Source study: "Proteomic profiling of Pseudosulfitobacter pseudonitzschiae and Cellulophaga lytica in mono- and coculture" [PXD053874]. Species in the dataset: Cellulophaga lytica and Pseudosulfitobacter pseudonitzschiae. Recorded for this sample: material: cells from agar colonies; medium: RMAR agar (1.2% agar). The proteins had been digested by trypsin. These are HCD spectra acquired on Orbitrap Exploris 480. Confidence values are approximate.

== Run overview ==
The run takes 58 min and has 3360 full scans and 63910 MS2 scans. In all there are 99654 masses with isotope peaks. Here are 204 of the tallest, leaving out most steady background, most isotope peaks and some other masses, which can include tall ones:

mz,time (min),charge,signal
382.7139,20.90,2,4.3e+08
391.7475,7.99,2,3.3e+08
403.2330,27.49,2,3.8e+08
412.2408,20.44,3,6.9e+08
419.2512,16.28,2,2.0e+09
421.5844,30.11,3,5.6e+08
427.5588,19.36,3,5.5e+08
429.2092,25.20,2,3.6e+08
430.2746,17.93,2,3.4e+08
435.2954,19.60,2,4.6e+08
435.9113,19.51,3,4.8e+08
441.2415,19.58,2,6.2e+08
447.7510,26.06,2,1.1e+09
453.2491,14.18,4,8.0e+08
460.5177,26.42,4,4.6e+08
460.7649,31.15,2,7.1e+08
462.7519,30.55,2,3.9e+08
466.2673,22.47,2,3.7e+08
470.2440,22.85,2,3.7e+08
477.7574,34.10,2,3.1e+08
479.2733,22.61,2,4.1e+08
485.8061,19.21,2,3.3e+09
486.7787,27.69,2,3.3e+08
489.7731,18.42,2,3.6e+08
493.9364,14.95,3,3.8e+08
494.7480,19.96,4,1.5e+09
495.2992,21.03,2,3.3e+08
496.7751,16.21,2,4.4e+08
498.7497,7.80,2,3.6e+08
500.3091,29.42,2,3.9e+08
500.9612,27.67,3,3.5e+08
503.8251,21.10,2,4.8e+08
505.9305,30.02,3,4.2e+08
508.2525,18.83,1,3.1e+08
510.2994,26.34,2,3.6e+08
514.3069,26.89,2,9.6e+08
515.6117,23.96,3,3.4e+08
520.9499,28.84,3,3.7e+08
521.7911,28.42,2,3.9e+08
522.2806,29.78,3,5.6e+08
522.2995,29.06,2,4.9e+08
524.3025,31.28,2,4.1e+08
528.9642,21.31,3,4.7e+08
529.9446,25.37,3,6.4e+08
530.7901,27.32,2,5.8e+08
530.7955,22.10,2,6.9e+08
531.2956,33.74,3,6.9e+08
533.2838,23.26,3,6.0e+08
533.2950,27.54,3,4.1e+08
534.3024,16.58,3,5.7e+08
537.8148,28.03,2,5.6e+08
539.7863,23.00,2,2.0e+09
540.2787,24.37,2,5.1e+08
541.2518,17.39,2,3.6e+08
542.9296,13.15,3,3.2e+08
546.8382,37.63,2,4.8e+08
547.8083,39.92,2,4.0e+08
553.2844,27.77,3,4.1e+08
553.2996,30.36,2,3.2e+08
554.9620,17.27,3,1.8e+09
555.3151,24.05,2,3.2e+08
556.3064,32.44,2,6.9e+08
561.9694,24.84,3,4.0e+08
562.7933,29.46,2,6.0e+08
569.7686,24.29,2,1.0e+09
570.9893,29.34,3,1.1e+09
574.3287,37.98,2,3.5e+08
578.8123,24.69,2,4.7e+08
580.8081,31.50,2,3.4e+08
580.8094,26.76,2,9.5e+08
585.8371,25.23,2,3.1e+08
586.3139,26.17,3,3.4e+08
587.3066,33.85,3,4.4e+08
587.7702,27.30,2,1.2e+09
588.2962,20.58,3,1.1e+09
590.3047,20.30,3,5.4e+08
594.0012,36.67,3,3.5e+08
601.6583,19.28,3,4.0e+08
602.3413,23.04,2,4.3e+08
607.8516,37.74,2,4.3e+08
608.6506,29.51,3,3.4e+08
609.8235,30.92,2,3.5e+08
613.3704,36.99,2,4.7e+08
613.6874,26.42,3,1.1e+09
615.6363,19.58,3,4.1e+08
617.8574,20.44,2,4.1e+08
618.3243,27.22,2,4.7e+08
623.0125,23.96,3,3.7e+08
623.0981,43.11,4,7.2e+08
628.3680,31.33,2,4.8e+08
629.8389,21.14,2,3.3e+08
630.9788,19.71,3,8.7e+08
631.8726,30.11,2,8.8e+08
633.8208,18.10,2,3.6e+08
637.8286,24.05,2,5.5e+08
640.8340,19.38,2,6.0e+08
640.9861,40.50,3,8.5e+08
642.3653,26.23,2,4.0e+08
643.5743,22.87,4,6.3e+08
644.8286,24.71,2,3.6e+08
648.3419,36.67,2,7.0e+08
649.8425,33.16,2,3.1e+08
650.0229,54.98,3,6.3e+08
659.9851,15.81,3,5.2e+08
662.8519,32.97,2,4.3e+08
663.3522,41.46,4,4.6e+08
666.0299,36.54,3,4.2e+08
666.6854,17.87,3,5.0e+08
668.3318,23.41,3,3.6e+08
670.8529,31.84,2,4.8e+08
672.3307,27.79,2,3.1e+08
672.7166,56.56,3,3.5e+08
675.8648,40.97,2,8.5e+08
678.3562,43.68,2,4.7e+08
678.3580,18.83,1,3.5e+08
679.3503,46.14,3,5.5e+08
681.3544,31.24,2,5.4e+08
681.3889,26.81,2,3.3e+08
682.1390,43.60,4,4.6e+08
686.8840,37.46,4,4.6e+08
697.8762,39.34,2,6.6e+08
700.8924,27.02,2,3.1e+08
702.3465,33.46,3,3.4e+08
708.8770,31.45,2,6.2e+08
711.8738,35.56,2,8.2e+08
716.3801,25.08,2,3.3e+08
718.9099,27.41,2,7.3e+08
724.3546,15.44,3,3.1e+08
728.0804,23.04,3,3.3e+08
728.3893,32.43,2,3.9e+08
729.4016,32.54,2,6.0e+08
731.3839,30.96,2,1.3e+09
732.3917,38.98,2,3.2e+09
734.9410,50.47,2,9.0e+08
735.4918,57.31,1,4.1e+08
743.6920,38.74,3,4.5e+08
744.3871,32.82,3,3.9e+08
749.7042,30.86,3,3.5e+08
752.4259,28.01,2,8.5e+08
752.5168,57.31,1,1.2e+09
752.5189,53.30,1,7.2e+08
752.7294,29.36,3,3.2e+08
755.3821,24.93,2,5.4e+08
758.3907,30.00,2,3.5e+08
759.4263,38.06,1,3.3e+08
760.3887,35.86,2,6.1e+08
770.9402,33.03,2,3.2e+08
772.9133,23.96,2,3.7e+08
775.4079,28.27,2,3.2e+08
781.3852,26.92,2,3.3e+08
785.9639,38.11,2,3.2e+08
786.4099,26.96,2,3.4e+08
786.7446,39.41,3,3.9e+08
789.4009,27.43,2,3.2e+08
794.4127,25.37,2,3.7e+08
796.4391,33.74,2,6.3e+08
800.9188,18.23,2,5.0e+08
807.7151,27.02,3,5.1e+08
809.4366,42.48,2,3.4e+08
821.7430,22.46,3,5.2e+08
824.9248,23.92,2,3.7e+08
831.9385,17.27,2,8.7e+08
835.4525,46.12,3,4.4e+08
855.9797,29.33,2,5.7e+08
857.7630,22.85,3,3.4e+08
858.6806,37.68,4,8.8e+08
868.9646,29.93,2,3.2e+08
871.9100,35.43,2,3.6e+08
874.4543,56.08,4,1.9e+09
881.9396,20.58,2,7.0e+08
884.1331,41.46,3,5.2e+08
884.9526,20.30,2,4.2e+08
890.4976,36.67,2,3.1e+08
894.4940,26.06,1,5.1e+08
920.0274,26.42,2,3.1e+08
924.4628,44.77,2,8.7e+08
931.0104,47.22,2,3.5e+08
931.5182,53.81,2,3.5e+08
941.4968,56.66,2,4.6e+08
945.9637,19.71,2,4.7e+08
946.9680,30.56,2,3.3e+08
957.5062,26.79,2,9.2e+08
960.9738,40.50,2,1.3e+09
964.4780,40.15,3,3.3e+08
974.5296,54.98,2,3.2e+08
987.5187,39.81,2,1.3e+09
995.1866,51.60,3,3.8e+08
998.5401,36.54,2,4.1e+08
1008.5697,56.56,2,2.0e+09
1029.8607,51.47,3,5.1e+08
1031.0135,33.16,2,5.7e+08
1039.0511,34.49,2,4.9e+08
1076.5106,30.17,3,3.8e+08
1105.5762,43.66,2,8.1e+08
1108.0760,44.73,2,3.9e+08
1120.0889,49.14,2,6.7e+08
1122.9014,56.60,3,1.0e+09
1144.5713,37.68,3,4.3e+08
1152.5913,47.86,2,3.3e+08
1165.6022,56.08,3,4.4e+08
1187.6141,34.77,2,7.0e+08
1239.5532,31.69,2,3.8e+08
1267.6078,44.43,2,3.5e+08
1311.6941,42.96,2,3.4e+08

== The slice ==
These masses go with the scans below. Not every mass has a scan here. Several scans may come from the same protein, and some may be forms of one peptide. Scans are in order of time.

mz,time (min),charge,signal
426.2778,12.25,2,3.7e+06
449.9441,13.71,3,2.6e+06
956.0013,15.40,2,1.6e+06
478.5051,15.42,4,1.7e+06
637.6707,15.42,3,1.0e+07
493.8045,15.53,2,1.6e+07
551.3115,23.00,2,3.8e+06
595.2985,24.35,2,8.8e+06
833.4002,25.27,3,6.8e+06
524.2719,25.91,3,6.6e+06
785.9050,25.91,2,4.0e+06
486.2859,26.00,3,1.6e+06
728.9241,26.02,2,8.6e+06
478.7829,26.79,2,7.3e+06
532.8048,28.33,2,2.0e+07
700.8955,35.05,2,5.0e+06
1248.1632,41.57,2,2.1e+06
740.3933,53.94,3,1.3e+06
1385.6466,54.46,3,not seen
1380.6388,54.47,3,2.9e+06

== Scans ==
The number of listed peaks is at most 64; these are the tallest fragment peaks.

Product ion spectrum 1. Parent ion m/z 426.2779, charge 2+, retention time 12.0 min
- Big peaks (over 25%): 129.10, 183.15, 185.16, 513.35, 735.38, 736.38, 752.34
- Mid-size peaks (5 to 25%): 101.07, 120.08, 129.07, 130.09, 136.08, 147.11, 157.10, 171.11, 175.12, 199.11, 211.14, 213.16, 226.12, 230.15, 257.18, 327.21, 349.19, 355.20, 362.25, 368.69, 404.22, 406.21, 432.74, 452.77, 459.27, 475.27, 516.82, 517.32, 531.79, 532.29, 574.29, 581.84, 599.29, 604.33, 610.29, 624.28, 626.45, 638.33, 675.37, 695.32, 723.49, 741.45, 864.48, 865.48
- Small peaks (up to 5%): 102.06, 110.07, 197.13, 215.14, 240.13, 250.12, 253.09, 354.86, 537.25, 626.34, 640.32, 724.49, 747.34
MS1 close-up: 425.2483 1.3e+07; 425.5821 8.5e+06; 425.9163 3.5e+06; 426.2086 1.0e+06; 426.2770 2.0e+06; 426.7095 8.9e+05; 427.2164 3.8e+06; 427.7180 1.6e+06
Labelled peaks: 175.12 = y1 +R, 513.35 = y4 +PIK, 257.18 = y4^2, 723.49 = y6 +PI, 362.25 = y6^2, 129.07 = b2 +GA, 226.12 = b3 +P, 101.07 = a2
Proposed peptides:
1) GAPIPIKR	70%
Source protein: von Willebrand factor type A (Celly_1143, F0RFM3), if the peptide is right
Likely co-fragmented peptide: VGASMGMAK (2+), giving 147.11 = y1, 157.10 = b2, 406.21 = y4, 537.25 = y5, 624.28 = y6, 695.32 = y7, 752.34 = y8

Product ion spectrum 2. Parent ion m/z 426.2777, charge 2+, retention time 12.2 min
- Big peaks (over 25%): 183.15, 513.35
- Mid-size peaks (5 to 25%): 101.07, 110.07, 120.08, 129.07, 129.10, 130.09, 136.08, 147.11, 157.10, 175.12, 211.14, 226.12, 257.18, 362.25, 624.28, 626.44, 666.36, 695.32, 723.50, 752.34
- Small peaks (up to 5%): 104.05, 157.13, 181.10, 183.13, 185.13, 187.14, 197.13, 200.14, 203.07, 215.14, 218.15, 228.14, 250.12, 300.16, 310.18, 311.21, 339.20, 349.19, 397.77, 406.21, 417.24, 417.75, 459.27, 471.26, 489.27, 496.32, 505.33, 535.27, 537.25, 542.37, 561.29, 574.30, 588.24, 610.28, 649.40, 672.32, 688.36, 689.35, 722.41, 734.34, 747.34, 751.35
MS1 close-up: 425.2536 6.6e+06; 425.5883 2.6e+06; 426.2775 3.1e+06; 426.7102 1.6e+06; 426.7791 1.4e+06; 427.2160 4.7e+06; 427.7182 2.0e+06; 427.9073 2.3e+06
Labelled peaks: 175.12 = y1 +R, 513.35 = y4 +PIK, 257.18 = y4^2, 626.44 = y5 +I, 362.25 = y6^2 +P, 397.77 = y7^2 +A, 129.07 = b2 +GA, 226.12 = b3 +P, 339.20 = b4 +I, 496.32 = y4-17, 101.07 = a2, 311.21 = a4, 183.15 = int. PI-28, 211.14 = int. PI
Proposed peptides:
1) GAPIPIKR	99%
Source protein: von Willebrand factor type A (Celly_1143, F0RFM3)
Likely co-fragmented peptide: VGASMGMAK (2+), giving 147.11 = y1, 157.10 = b2, 218.15 = y2, 228.14 = b3, 349.19 = y3, 406.21 = y4, 537.25 = y5, 624.28 = y6, 695.32 = y7, 752.34 = y8

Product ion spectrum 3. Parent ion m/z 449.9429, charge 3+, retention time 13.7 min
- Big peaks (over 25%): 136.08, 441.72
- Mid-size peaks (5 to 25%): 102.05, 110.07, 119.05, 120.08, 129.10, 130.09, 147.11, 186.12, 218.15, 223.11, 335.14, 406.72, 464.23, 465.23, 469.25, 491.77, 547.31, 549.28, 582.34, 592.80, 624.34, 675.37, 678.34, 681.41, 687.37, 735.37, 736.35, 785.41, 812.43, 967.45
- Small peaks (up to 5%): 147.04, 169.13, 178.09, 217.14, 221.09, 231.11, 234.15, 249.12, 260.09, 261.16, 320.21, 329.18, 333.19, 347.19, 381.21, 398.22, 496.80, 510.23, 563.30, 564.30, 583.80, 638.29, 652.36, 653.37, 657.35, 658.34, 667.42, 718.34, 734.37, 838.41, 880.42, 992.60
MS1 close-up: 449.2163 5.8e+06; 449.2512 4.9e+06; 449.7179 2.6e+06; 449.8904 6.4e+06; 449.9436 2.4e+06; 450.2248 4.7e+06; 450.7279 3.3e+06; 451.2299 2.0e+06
Labelled peaks: 147.11 = y1 +K, 261.16 = y2 +N, 398.22 = y3 +H, 469.25 = y4 +A, 582.34 = y5 +L, 681.41 = y6 +V, 992.60 = y9 +PTL, 496.80 = y9^2, 667.42 = b6, 129.10 = y1-18, 130.09 = y1-17, 110.07 = immonium H
Proposed peptides:
1) VQKPTLVLAHNK	90%
Source protein: UvrABC system protein B (uvrB, F0RFX5)
Likely co-fragmented peptide: YGNVMASR (2+), giving 221.09 = b2, 333.19 = y3, 335.14 = b3, 464.23 = y4, 563.30 = y5, 734.37 = y7

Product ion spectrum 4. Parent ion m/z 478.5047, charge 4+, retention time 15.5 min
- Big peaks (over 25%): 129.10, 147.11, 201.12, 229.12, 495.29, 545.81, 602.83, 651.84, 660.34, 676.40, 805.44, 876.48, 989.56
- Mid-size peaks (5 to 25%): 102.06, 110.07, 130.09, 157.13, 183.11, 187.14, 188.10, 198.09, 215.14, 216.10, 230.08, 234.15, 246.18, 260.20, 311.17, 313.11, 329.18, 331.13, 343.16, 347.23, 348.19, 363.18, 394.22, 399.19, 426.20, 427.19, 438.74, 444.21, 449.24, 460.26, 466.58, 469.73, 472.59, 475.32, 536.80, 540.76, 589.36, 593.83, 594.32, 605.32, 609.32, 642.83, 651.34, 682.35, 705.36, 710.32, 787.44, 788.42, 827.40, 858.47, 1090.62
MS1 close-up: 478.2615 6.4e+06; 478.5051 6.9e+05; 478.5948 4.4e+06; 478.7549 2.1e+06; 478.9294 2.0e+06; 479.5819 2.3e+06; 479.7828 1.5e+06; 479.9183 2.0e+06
Labelled peaks: 147.11 = y1 +K, 348.19 = y4 +GSG, 449.24 = y5 +T, 605.32 = y7 +GV, 426.20 = b8^2, 540.76 = b10^2 +QT, 682.35 = b13^2 +LLG, 130.09 = y1-17, 129.10 = a2, 102.06 = immonium E, 110.07 = immonium H
Proposed peptides:
1) GVNEGEKHQTLLGVTGSGK	90%
Source protein: UvrABC system protein B (uvrB, F0RFX5)
Likely co-fragmented peptide: LDNTLAESNKLSK (3+), giving 229.12 = b2, 234.15 = y2, 343.16 = b3, 347.23 = y3, 444.21 = b4, 475.32 = y4, 676.40 = y6, 805.44 = y7, 876.48 = y8, 989.56 = y9, 1090.62 = y10

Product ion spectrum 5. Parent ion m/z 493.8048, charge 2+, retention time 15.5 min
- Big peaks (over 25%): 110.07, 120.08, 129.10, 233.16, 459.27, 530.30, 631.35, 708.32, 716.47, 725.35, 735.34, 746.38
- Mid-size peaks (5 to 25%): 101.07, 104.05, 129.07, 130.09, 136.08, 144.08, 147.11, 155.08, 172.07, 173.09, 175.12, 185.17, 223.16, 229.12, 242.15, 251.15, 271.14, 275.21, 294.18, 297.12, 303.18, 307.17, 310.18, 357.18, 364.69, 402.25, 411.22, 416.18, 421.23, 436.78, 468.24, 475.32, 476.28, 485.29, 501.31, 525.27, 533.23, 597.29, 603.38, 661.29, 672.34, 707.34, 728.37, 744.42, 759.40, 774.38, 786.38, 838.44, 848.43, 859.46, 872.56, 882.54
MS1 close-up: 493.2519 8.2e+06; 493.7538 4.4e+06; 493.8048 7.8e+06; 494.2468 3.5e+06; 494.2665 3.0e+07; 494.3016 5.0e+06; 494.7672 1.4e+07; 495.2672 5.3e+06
Labelled peaks: 147.11 = y1 +K, 275.21 = y2 +K, 475.32 = y4 +SL, 603.38 = y5 +Q, 716.47 = y6 +L, 872.56 = y8 +GV, 436.78 = y8^2, 172.07 = b2 +NG, 271.14 = b3 +V, 129.10 = y1-18, 130.09 = y1-17, 144.08 = a2, 485.29 = precursor-17^2, 101.07 = immonium Q
Proposed peptides:
1) NGVLQSLKK	99%
Source protein: von Willebrand factor type A (Celly_1143, F0RFM3)
Likely co-fragmented peptide: GALDTAGVAGR (2+), giving 129.07 = b2, 175.12 = y1, 242.15 = b3, 303.18 = y3, 357.18 = b4, 402.25 = y4, 459.27 = y5, 530.30 = y6, 631.35 = y7, 746.38 = y8, 859.46 = y9

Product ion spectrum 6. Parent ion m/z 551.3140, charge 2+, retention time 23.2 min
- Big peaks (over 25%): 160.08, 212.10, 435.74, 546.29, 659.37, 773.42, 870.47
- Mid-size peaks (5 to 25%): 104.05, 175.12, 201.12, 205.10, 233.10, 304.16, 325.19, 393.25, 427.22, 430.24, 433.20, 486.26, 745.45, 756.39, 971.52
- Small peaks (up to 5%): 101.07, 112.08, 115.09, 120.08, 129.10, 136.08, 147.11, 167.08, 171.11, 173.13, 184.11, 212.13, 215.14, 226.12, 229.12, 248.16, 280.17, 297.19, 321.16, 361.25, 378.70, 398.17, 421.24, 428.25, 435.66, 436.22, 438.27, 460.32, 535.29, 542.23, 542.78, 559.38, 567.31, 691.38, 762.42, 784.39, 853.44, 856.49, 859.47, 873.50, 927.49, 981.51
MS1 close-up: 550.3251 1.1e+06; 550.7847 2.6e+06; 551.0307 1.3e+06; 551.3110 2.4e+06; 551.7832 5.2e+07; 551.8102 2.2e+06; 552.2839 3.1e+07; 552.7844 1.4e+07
Labelled peaks: 147.11 = y1 +K, 248.16 = y2 +T, 361.25 = y3 +I, 460.32 = y4 +V, 559.38 = y5 +V, 745.45 = y7 +GE, 873.50 = y8 +Q, 229.12 = b2 +DL, 129.10 = y1-18, 856.49 = y8-17, 428.25 = y8-18^2, 201.12 = a2, 101.07 = immonium Q
Proposed peptides:
1) DLQGEVVITK	90%
Source protein: von Willebrand factor type A (Celly_1143, F0RFM3)

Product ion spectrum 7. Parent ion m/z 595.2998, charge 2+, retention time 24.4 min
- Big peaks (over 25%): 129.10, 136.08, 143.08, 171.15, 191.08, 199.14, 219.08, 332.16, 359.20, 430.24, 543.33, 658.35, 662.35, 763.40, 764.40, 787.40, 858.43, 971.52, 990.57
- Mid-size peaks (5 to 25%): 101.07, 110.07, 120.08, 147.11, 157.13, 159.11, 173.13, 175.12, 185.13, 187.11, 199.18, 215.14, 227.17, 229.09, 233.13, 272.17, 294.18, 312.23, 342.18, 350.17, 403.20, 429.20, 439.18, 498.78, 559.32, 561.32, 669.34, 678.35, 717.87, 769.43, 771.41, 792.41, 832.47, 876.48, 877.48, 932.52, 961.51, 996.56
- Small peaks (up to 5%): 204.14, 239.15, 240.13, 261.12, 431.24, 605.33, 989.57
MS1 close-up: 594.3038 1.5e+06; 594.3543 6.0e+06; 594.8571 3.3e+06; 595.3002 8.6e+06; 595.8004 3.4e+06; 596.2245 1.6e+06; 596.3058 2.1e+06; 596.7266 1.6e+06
Labelled peaks: 175.12 = y1 +R, 359.20 = y3 +PS, 430.24 = y4 +A, 543.33 = y5 +I, 658.35 = y6 +D, 787.40 = y7 +E, 858.43 = y8 +A, 971.52 = y9 +L, 219.08 = b2 +SM, 332.16 = b3 +L, 403.20 = b4 +A, 342.18 = y3-17, 191.08 = a2, 157.13 = int. LA-28, 185.13 = int. LA, 429.20 = int. LAED
Proposed peptides:
1) SMLAEDIAPSR	99%
Source protein: von Willebrand factor type A (Celly_1143, F0RFM3)
Likely co-fragmented peptide: VVLITGGSSGIGK (2+), giving 147.11 = y1, 199.14 = b2, 204.14 = y2, 312.23 = b3, 605.33 = y7, 763.40 = y9, 876.48 = y10

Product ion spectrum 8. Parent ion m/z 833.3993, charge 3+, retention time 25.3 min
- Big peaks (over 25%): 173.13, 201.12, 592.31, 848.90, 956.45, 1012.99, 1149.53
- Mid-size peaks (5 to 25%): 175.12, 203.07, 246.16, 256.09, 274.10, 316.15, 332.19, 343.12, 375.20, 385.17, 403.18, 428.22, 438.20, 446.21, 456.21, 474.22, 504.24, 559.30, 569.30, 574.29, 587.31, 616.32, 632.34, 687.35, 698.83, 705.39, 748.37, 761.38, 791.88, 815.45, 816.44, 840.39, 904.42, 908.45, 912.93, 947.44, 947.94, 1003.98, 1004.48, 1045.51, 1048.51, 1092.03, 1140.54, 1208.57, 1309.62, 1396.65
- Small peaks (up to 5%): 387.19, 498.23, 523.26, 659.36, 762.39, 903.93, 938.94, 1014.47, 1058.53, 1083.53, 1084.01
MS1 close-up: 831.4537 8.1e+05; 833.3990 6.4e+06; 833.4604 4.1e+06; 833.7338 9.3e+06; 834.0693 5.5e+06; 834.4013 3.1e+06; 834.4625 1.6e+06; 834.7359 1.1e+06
Labelled peaks: 175.12 = y1 +R, 246.16 = y2 +A, 375.20 = y3 +E, 504.24 = y4 +E, 632.34 = y5 +K, 761.38 = y6 +E, 908.45 = y7 +F, 1045.51 = y8 +H, 523.26 = y8^2, 1208.57 = y9 +Y, 1309.62 = y10 +T, 1396.65 = y11 +S, 698.83 = y11^2, 748.37 = y12^2 +V, 791.88 = y13^2 +S, 848.90 = y14^2 +N, 912.93 = y15^2 +Q, 956.45 = y16^2 +S, 1012.99 = y17^2 +L, 1048.51 = y18^2 +A, 1092.03 = y19^2 +S, 1149.53 = y20^2 +D, 201.12 = b2 +SL, 316.15 = b3 +D, 403.18 = b4 +S, 474.22 = b5 +A, 587.31 = b6 +L, 446.21 = y7-17^2, 840.39 = y14-17^2, 903.93 = y15-18^2, 904.42 = y15-17^2, 947.44 = y16-18^2, 947.94 = y16-17^2, 1003.98 = y17-18^2, 1004.48 = y17-17^2, 1140.54 = y20-18^2, 385.17 = b4-18, 456.21 = b5-18, 569.30 = b6-18, 173.13 = a2, 203.07 = int. DS, 256.09 = int. DSA-18, 274.10 = int. DSA, 387.19 = int. EKE
Proposed peptides:
1) SLDSALSQNSVSTYHFEKEEAR	99%
Source protein: UvrABC system protein B (uvrB, F0RFX5)

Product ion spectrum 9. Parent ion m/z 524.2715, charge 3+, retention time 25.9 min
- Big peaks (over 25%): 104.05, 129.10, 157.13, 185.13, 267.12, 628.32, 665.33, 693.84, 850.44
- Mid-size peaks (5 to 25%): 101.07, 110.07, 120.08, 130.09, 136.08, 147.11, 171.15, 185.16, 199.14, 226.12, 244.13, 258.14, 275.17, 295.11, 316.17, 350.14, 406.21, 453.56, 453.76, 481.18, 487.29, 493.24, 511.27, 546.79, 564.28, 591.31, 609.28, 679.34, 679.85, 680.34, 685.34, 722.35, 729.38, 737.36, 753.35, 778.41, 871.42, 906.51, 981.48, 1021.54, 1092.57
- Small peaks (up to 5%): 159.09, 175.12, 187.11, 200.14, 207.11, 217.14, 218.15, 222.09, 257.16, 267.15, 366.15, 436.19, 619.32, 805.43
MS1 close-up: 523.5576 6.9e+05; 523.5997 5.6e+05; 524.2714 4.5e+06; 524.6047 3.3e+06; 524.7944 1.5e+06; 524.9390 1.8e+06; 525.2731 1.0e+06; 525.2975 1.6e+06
Labelled peaks: 147.11 = y1 +K, 275.17 = y2 +Q, 406.21 = y3 +M, 493.24 = y4 +S, 564.28 = y5 +A, 665.33 = y6 +T, 778.41 = y7 +I, 906.51 = y8 +K, 453.76 = y8^2, 1021.54 = y9 +D, 511.27 = y9^2, 1092.57 = y10 +A, 546.79 = y10^2, 628.32 = y11^2 +Y, 693.84 = y12^2 +M, 185.13 = b2 +AI, 316.17 = b3 +M, 129.10 = y1-18, 130.09 = y1-17, 257.16 = y2-18, 258.14 = y2-17, 619.32 = y11-18^2, 685.34 = y12-17^2, 157.13 = a2, 244.13 = int. DK, 267.12 = int. MY-28, 295.11 = int. MY, 350.14 = int. YAD, 366.15 = int. MYA, 481.18 = int. MYAD, 101.07 = immonium Q, 104.05 = immonium M, 136.08 = immonium Y
Proposed peptides:
1) AIMYADKITASMQK	99%
Source protein: UvrABC system protein B (uvrB, F0RFX5)

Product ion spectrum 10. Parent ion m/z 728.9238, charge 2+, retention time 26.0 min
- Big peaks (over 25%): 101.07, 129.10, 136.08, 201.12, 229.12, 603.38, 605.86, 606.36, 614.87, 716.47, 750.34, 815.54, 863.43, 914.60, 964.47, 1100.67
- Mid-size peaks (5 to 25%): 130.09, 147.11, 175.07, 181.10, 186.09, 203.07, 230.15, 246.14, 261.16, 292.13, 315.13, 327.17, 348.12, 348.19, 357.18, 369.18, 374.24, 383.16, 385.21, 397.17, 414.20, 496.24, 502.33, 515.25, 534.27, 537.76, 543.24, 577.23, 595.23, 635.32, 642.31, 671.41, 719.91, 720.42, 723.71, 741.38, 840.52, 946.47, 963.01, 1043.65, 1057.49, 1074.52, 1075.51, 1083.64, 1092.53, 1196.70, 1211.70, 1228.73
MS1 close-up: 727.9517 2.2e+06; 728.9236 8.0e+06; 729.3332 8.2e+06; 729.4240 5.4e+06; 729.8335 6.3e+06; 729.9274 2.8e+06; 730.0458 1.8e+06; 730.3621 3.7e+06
Compared with scan 6, this peptide measures about 355.22 Da heavier. Shared peaks include that scan's b2 and y1. Shifted by that mass: that scan's y2 to 603.38 (y5 here), y3 to 716.47 (y6 here), y4 to 815.54 (y7 here), y5 to 914.60 (y8 here), y7 to 1100.67 (y10 here).
Labelled peaks: 147.11 = y1 +K, 261.16 = y2 +N, 374.24 = y3 +L, 502.33 = y4 +K, 603.38 = y5 +T, 716.47 = y6 +I, 815.54 = y7 +V, 914.60 = y8 +V, 1043.65 = y9 +E, 1100.67 = y10 +G, 1228.73 = y11 +Q, 614.87 = y11^2, 671.41 = y12^2 +L, 229.12 = b2 +DL, 357.18 = b3 +Q, 414.20 = b4 +G, 543.24 = b5 +E, 642.31 = b6 +V, 741.38 = b7 +V, 1196.70 = b11, 129.10 = y1-18, 130.09 = y1-17, 1083.64 = y10-17, 1211.70 = y11-17, 605.86 = y11-18^2, 606.36 = y11-17^2, 397.17 = b4-17, 201.12 = a2, 515.25 = a5, 719.91 = precursor-18^2, 186.09 = int. QG, 230.15 = int. TK, 315.13 = int. QGE, 385.21 = int. GEVV, 101.07 = immonium Q, 720.42 = precursor-18^2 iso1
Proposed peptides:
1) DLQGEVVITKLNK	99%
Source protein: von Willebrand factor type A (Celly_1143, F0RFM3)
Likely co-fragmented peptide: DSYQTIDTWSNK (2+), giving 203.07 = b2, 348.19 = y3, 534.27 = y4, 595.23 = b5, 635.32 = y5, 750.34 = y6, 863.43 = y7, 964.47 = y8, 1092.53 = y9

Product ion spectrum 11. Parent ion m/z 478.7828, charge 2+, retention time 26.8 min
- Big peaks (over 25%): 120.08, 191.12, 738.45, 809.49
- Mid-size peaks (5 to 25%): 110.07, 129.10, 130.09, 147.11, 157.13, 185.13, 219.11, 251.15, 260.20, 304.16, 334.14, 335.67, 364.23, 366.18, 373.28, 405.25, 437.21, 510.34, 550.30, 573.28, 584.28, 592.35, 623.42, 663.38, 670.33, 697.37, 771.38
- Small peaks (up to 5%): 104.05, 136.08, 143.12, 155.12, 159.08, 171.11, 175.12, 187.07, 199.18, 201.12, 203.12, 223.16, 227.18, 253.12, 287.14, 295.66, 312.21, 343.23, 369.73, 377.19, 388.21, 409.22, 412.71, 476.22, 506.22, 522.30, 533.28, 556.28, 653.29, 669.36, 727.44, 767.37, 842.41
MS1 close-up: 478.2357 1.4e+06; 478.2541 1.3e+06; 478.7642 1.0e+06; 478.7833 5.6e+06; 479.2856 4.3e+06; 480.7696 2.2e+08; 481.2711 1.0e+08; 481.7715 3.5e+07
Labelled peaks: 147.11 = y1 +K, 260.20 = y2 +L, 373.28 = y3 +L, 510.34 = y4 +H, 623.42 = y5 +I, 312.21 = y5^2, 738.45 = y6 +D, 369.73 = y6^2, 809.49 = y7 +A, 405.25 = y7^2, 219.11 = b2 +FA, 334.14 = b3 +D, 584.28 = b5 +IH, 697.37 = b6 +L, 129.10 = y1-18, 130.09 = y1-17, 191.12 = a2, 159.08 = int. AD-28, 187.07 = int. AD, 199.18 = int. LL-28, 223.16 = int. IH-28, 227.18 = int. LL, 251.15 = int. IH, 364.23 = int. IHL, 366.18 = int. DIH, 437.21 = int. ADIH, 110.07 = immonium H, 120.08 = immonium F
Proposed peptides:
1) FADIHLLK	99%
Source protein: von Willebrand factor type A (Celly_1143, F0RFM3)
Likely co-fragmented peptide: IATPPWDR (2+), giving 175.12 = y1, 185.13 = b2, 476.22 = y3, 573.28 = y4, 670.33 = y5, 771.38 = y6, 842.41 = y7

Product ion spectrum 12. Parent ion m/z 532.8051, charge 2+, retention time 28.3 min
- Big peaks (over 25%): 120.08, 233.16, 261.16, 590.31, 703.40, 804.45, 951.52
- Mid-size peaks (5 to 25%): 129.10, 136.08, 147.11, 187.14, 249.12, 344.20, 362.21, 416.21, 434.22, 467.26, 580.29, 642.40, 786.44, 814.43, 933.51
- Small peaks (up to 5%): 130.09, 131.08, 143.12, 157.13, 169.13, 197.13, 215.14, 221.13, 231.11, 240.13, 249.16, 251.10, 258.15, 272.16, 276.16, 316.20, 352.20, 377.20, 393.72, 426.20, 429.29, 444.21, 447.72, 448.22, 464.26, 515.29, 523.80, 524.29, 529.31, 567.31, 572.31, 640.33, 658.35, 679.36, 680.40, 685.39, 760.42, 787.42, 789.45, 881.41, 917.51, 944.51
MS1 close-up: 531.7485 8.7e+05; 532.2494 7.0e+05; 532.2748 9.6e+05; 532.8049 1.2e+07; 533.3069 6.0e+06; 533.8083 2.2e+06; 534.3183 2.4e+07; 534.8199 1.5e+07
Labelled peaks: 147.11 = y1 +K, 276.16 = y2 +E, 377.20 = y3 +T, 434.22 = y4 +G, 590.31 = y6 +GV, 703.40 = y7 +I, 352.20 = y7^2, 804.45 = y8 +T, 951.52 = y9 +F, 261.16 = b2 +IF, 362.21 = b3 +T, 789.45 = b8, 129.10 = y1-18, 130.09 = y1-17, 258.15 = y2-18, 416.21 = y4-18, 515.29 = y5-18, 572.31 = y6-18, 685.39 = y7-18, 786.44 = y8-18, 787.42 = y8-17, 393.72 = y8-18^2, 933.51 = y9-18, 467.26 = y9-18^2, 344.20 = b3-18, 233.16 = a2, 523.80 = precursor-18^2, 524.29 = precursor-17^2, 187.14 = int. TI-28, 197.13 = int. TI-18, 215.14 = int. TI, 221.13 = int. FT-28, 231.11 = int. FT-18, 249.12 = int. FT, 272.16 = int. TIG, 120.08 = immonium F
Proposed peptides:
1) IFTIGVGTEK	99%
Source protein: von Willebrand factor type A (Celly_1143, F0RFM3)

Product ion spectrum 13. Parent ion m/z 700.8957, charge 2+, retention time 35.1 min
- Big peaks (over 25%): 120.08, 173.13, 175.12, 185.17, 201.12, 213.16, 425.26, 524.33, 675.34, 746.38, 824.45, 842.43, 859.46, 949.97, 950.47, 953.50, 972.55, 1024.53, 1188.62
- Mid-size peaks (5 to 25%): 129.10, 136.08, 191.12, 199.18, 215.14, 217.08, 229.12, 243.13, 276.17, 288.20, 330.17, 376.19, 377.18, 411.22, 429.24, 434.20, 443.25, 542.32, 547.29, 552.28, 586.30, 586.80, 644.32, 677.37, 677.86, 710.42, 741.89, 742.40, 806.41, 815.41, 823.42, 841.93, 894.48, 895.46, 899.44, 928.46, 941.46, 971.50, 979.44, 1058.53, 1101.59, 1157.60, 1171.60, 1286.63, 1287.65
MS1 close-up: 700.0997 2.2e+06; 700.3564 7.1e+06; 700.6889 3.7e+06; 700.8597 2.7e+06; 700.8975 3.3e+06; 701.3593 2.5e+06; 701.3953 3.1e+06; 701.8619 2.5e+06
Labelled peaks: 175.12 = y1 +R, 377.18 = y3 +SD, 434.20 = y4 +G, 547.29 = y5 +L, 675.34 = y6 +Q, 746.38 = y7 +A, 859.46 = y8 +I, 972.55 = y9 +I, 1101.59 = y10 +E, 1188.62 = y11 +S, 213.16 = b2 +IV, 429.24 = b4 +SE, 542.32 = b5 +I, 842.43 = y8-17, 1171.60 = y11-17, 586.30 = y11-17^2, 411.22 = b4-18, 185.17 = a2, 330.17 = int. SEI, 443.25 = int. SEII, 586.80 = y11-17^2 iso1
Proposed peptides:
1) IVSEIIAQLGSDR	99%
Source protein: von Willebrand factor type A (Celly_1143, F0RFM3)

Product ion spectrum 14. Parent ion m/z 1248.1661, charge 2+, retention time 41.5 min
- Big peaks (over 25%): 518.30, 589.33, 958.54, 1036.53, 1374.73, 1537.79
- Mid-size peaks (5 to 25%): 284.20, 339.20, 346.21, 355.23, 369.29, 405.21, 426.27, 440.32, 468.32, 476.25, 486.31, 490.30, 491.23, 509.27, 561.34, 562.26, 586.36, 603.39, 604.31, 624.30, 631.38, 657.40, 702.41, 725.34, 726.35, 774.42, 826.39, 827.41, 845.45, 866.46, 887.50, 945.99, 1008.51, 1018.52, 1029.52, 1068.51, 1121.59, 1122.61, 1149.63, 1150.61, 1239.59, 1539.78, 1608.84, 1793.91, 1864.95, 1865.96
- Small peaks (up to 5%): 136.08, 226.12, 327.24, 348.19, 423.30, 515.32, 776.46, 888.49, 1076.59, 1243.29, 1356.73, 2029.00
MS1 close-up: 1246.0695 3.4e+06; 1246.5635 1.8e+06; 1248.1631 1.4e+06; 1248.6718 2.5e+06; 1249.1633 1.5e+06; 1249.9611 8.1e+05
Labelled peaks: 346.21 = y4, 509.27 = y5 +Y, 624.30 = y6 +D, 725.34 = y7 +T, 826.39 = y8 +T, 1036.53 = y10 +PI, 1149.63 = y11 +L, 1374.73 = y13 +PQ, 1537.79 = y14 +Y, 1608.84 = y15 +A, 1793.91 = y17 +GQ, 1864.95 = y18 +A, 284.20 = b3 +IGI, 468.32 = b5 +IA, 631.38 = b6 +Y, 702.41 = b7 +A, 887.50 = b9 +GQ, 958.54 = b10 +A, 1018.52 = y10-18, 1356.73 = y13-18, 440.32 = a5, 603.39 = a6, 226.12 = int. PQ, 339.20 = int. PQL, 348.19 = int. IAY, 355.23 = int. GIIA, 136.08 = immonium Y, 1865.96 = y18 iso1
Proposed peptides:
1) IGIIAYAGQAYPQLPITTDYGAAK	98%
Source protein: von Willebrand factor type A (Celly_1143, F0RFM3)

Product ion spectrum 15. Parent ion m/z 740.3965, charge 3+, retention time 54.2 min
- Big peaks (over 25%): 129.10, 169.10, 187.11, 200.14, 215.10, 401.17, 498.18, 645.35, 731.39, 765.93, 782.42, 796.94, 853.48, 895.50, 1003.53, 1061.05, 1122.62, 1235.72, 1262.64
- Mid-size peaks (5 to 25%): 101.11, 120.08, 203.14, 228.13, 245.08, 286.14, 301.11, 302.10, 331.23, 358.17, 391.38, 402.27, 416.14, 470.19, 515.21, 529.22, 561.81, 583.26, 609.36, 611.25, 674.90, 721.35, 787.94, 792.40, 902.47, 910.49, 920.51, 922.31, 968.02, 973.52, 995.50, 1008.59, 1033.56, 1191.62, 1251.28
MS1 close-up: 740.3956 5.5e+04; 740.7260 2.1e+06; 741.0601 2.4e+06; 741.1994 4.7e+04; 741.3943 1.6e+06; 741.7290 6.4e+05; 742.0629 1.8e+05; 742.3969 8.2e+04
Labelled peaks: no assignments
Proposed peptides: no peptide assigned

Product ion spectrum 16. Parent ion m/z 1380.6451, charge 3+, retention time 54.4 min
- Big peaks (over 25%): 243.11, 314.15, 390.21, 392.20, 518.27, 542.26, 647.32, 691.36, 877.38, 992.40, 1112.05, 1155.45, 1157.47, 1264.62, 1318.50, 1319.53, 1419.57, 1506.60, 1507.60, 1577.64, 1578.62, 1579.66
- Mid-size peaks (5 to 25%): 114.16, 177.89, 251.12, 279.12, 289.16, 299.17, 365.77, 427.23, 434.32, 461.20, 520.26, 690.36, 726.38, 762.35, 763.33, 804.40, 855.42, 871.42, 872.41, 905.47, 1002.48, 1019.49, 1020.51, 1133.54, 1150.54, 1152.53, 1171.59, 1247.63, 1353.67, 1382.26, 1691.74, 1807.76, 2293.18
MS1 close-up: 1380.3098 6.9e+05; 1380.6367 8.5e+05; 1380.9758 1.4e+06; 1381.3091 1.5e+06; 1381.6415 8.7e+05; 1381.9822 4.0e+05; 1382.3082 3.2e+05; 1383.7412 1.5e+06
Labelled peaks: 289.16 = y2 +NR, 390.21 = y3 +T, 518.27 = y4 +Q, 647.32 = y5 +E, 762.35 = y6 +D, 877.38 = y7 +D, 992.40 = y8 +D, 1155.45 = y9 +Y, 1318.50 = y10 +Y, 1419.57 = y11 +T, 1506.60 = y12 +S, 1577.64 = y13 +A, 279.12 = b2 +MF, 392.20 = b3 +L, 520.26 = b4 +Q, 690.36 = b6 +GL, 804.40 = b7 +N, 905.47 = b8 +T, 1019.49 = b9 +N, 1150.54 = b10 +M, 1002.48 = b9-17, 251.12 = a2, 243.11 = int. NQ, 299.17 = int. LQG, 314.15 = int. NQA, 427.23 = int. AINQ, 1507.60 = y12 iso1
Proposed peptides:
1) MFLQGLNTNMLSSQGTAINQALDLASTYYDDDEQTNR with an M+1 precursor	95%
Source protein: von Willebrand factor type A (Celly_1143, F0RFM3)

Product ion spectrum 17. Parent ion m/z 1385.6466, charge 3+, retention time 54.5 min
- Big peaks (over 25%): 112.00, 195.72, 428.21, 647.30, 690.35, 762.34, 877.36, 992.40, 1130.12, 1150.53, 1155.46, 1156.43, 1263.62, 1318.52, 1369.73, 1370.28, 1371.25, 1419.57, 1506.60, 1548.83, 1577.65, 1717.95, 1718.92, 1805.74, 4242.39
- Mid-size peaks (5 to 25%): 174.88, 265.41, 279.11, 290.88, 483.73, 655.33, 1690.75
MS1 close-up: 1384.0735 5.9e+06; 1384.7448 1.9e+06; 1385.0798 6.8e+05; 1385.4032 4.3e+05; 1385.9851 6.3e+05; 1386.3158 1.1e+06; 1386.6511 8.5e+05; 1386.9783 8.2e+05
Labelled peaks: 647.30 = y5, 762.34 = y6 +D, 877.36 = y7 +D, 992.40 = y8 +D, 1155.46 = y9 +Y, 1318.52 = y10 +Y, 1419.57 = y11 +T, 1506.60 = y12 +S, 1577.65 = y13 +A, 1805.74 = y15 +DL, 279.11 = b2 +MF, 690.35 = b6, 428.21 = int. QALD
Proposed peptides:
1) MFLQGLNTNM(ox)LSSQGTAINQALDLASTYYDDDEQTNR	90%
Source protein: von Willebrand factor type A (Celly_1143, F0RFM3)

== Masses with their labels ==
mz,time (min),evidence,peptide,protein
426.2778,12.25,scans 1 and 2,GAPIPIKR,von Willebrand factor type A (F0RFM3)
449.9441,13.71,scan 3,VQKPTLVLAHNK,uvrB
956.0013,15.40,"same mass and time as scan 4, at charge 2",GVNEGEKHQTLLGVTGSGK,uvrB
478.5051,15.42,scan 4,GVNEGEKHQTLLGVTGSGK,uvrB
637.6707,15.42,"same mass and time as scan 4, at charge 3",GVNEGEKHQTLLGVTGSGK,uvrB
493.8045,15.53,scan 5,NGVLQSLKK,von Willebrand factor type A (F0RFM3)
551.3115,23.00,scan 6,DLQGEVVITK,von Willebrand factor type A (F0RFM3)
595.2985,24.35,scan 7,SMLAEDIAPSR,von Willebrand factor type A (F0RFM3)
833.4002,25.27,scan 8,SLDSALSQNSVSTYHFEKEEAR,uvrB
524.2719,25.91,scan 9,AIMYADKITASMQK,uvrB
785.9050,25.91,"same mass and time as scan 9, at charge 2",AIMYADKITASMQK,uvrB
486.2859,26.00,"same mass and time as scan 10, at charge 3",DLQGEVVITKLNK,von Willebrand factor type A (F0RFM3)
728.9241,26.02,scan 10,DLQGEVVITKLNK,von Willebrand factor type A (F0RFM3)
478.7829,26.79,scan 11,FADIHLLK,von Willebrand factor type A (F0RFM3)
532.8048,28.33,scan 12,IFTIGVGTEK,von Willebrand factor type A (F0RFM3)
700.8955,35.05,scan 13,IVSEIIAQLGSDR,von Willebrand factor type A (F0RFM3)
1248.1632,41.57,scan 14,IGIIAYAGQAYPQLPITTDYGAAK,von Willebrand factor type A (F0RFM3)
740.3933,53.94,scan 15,unknown,-
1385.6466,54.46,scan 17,MFLQGLNTNM(ox)LSSQGTAINQALDLASTYYDDDEQTNR,von Willebrand factor type A (F0RFM3)
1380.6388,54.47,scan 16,MFLQGLNTNMLSSQGTAINQALDLASTYYDDDEQTNR with an M+1 precursor,von Willebrand factor type A (F0RFM3)

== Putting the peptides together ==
- Scans 2, 5, 6, 7, 10, 11, 12, 13, 14, 16 and 17: 10 peptides of von Willebrand factor type A (Celly_1143, F0RFM3). These scans cover residues 37-44, 101-111, 118-191 and 221-260 of its 348 residues. Scan 1 may belong here too.
- Scans 3, 4, 8 and 9: 4 peptides of UvrABC system protein B (uvrB, F0RFX5). These scans cover residues 25-43, 54-65, 548-561 and 590-611 of its 661 residues.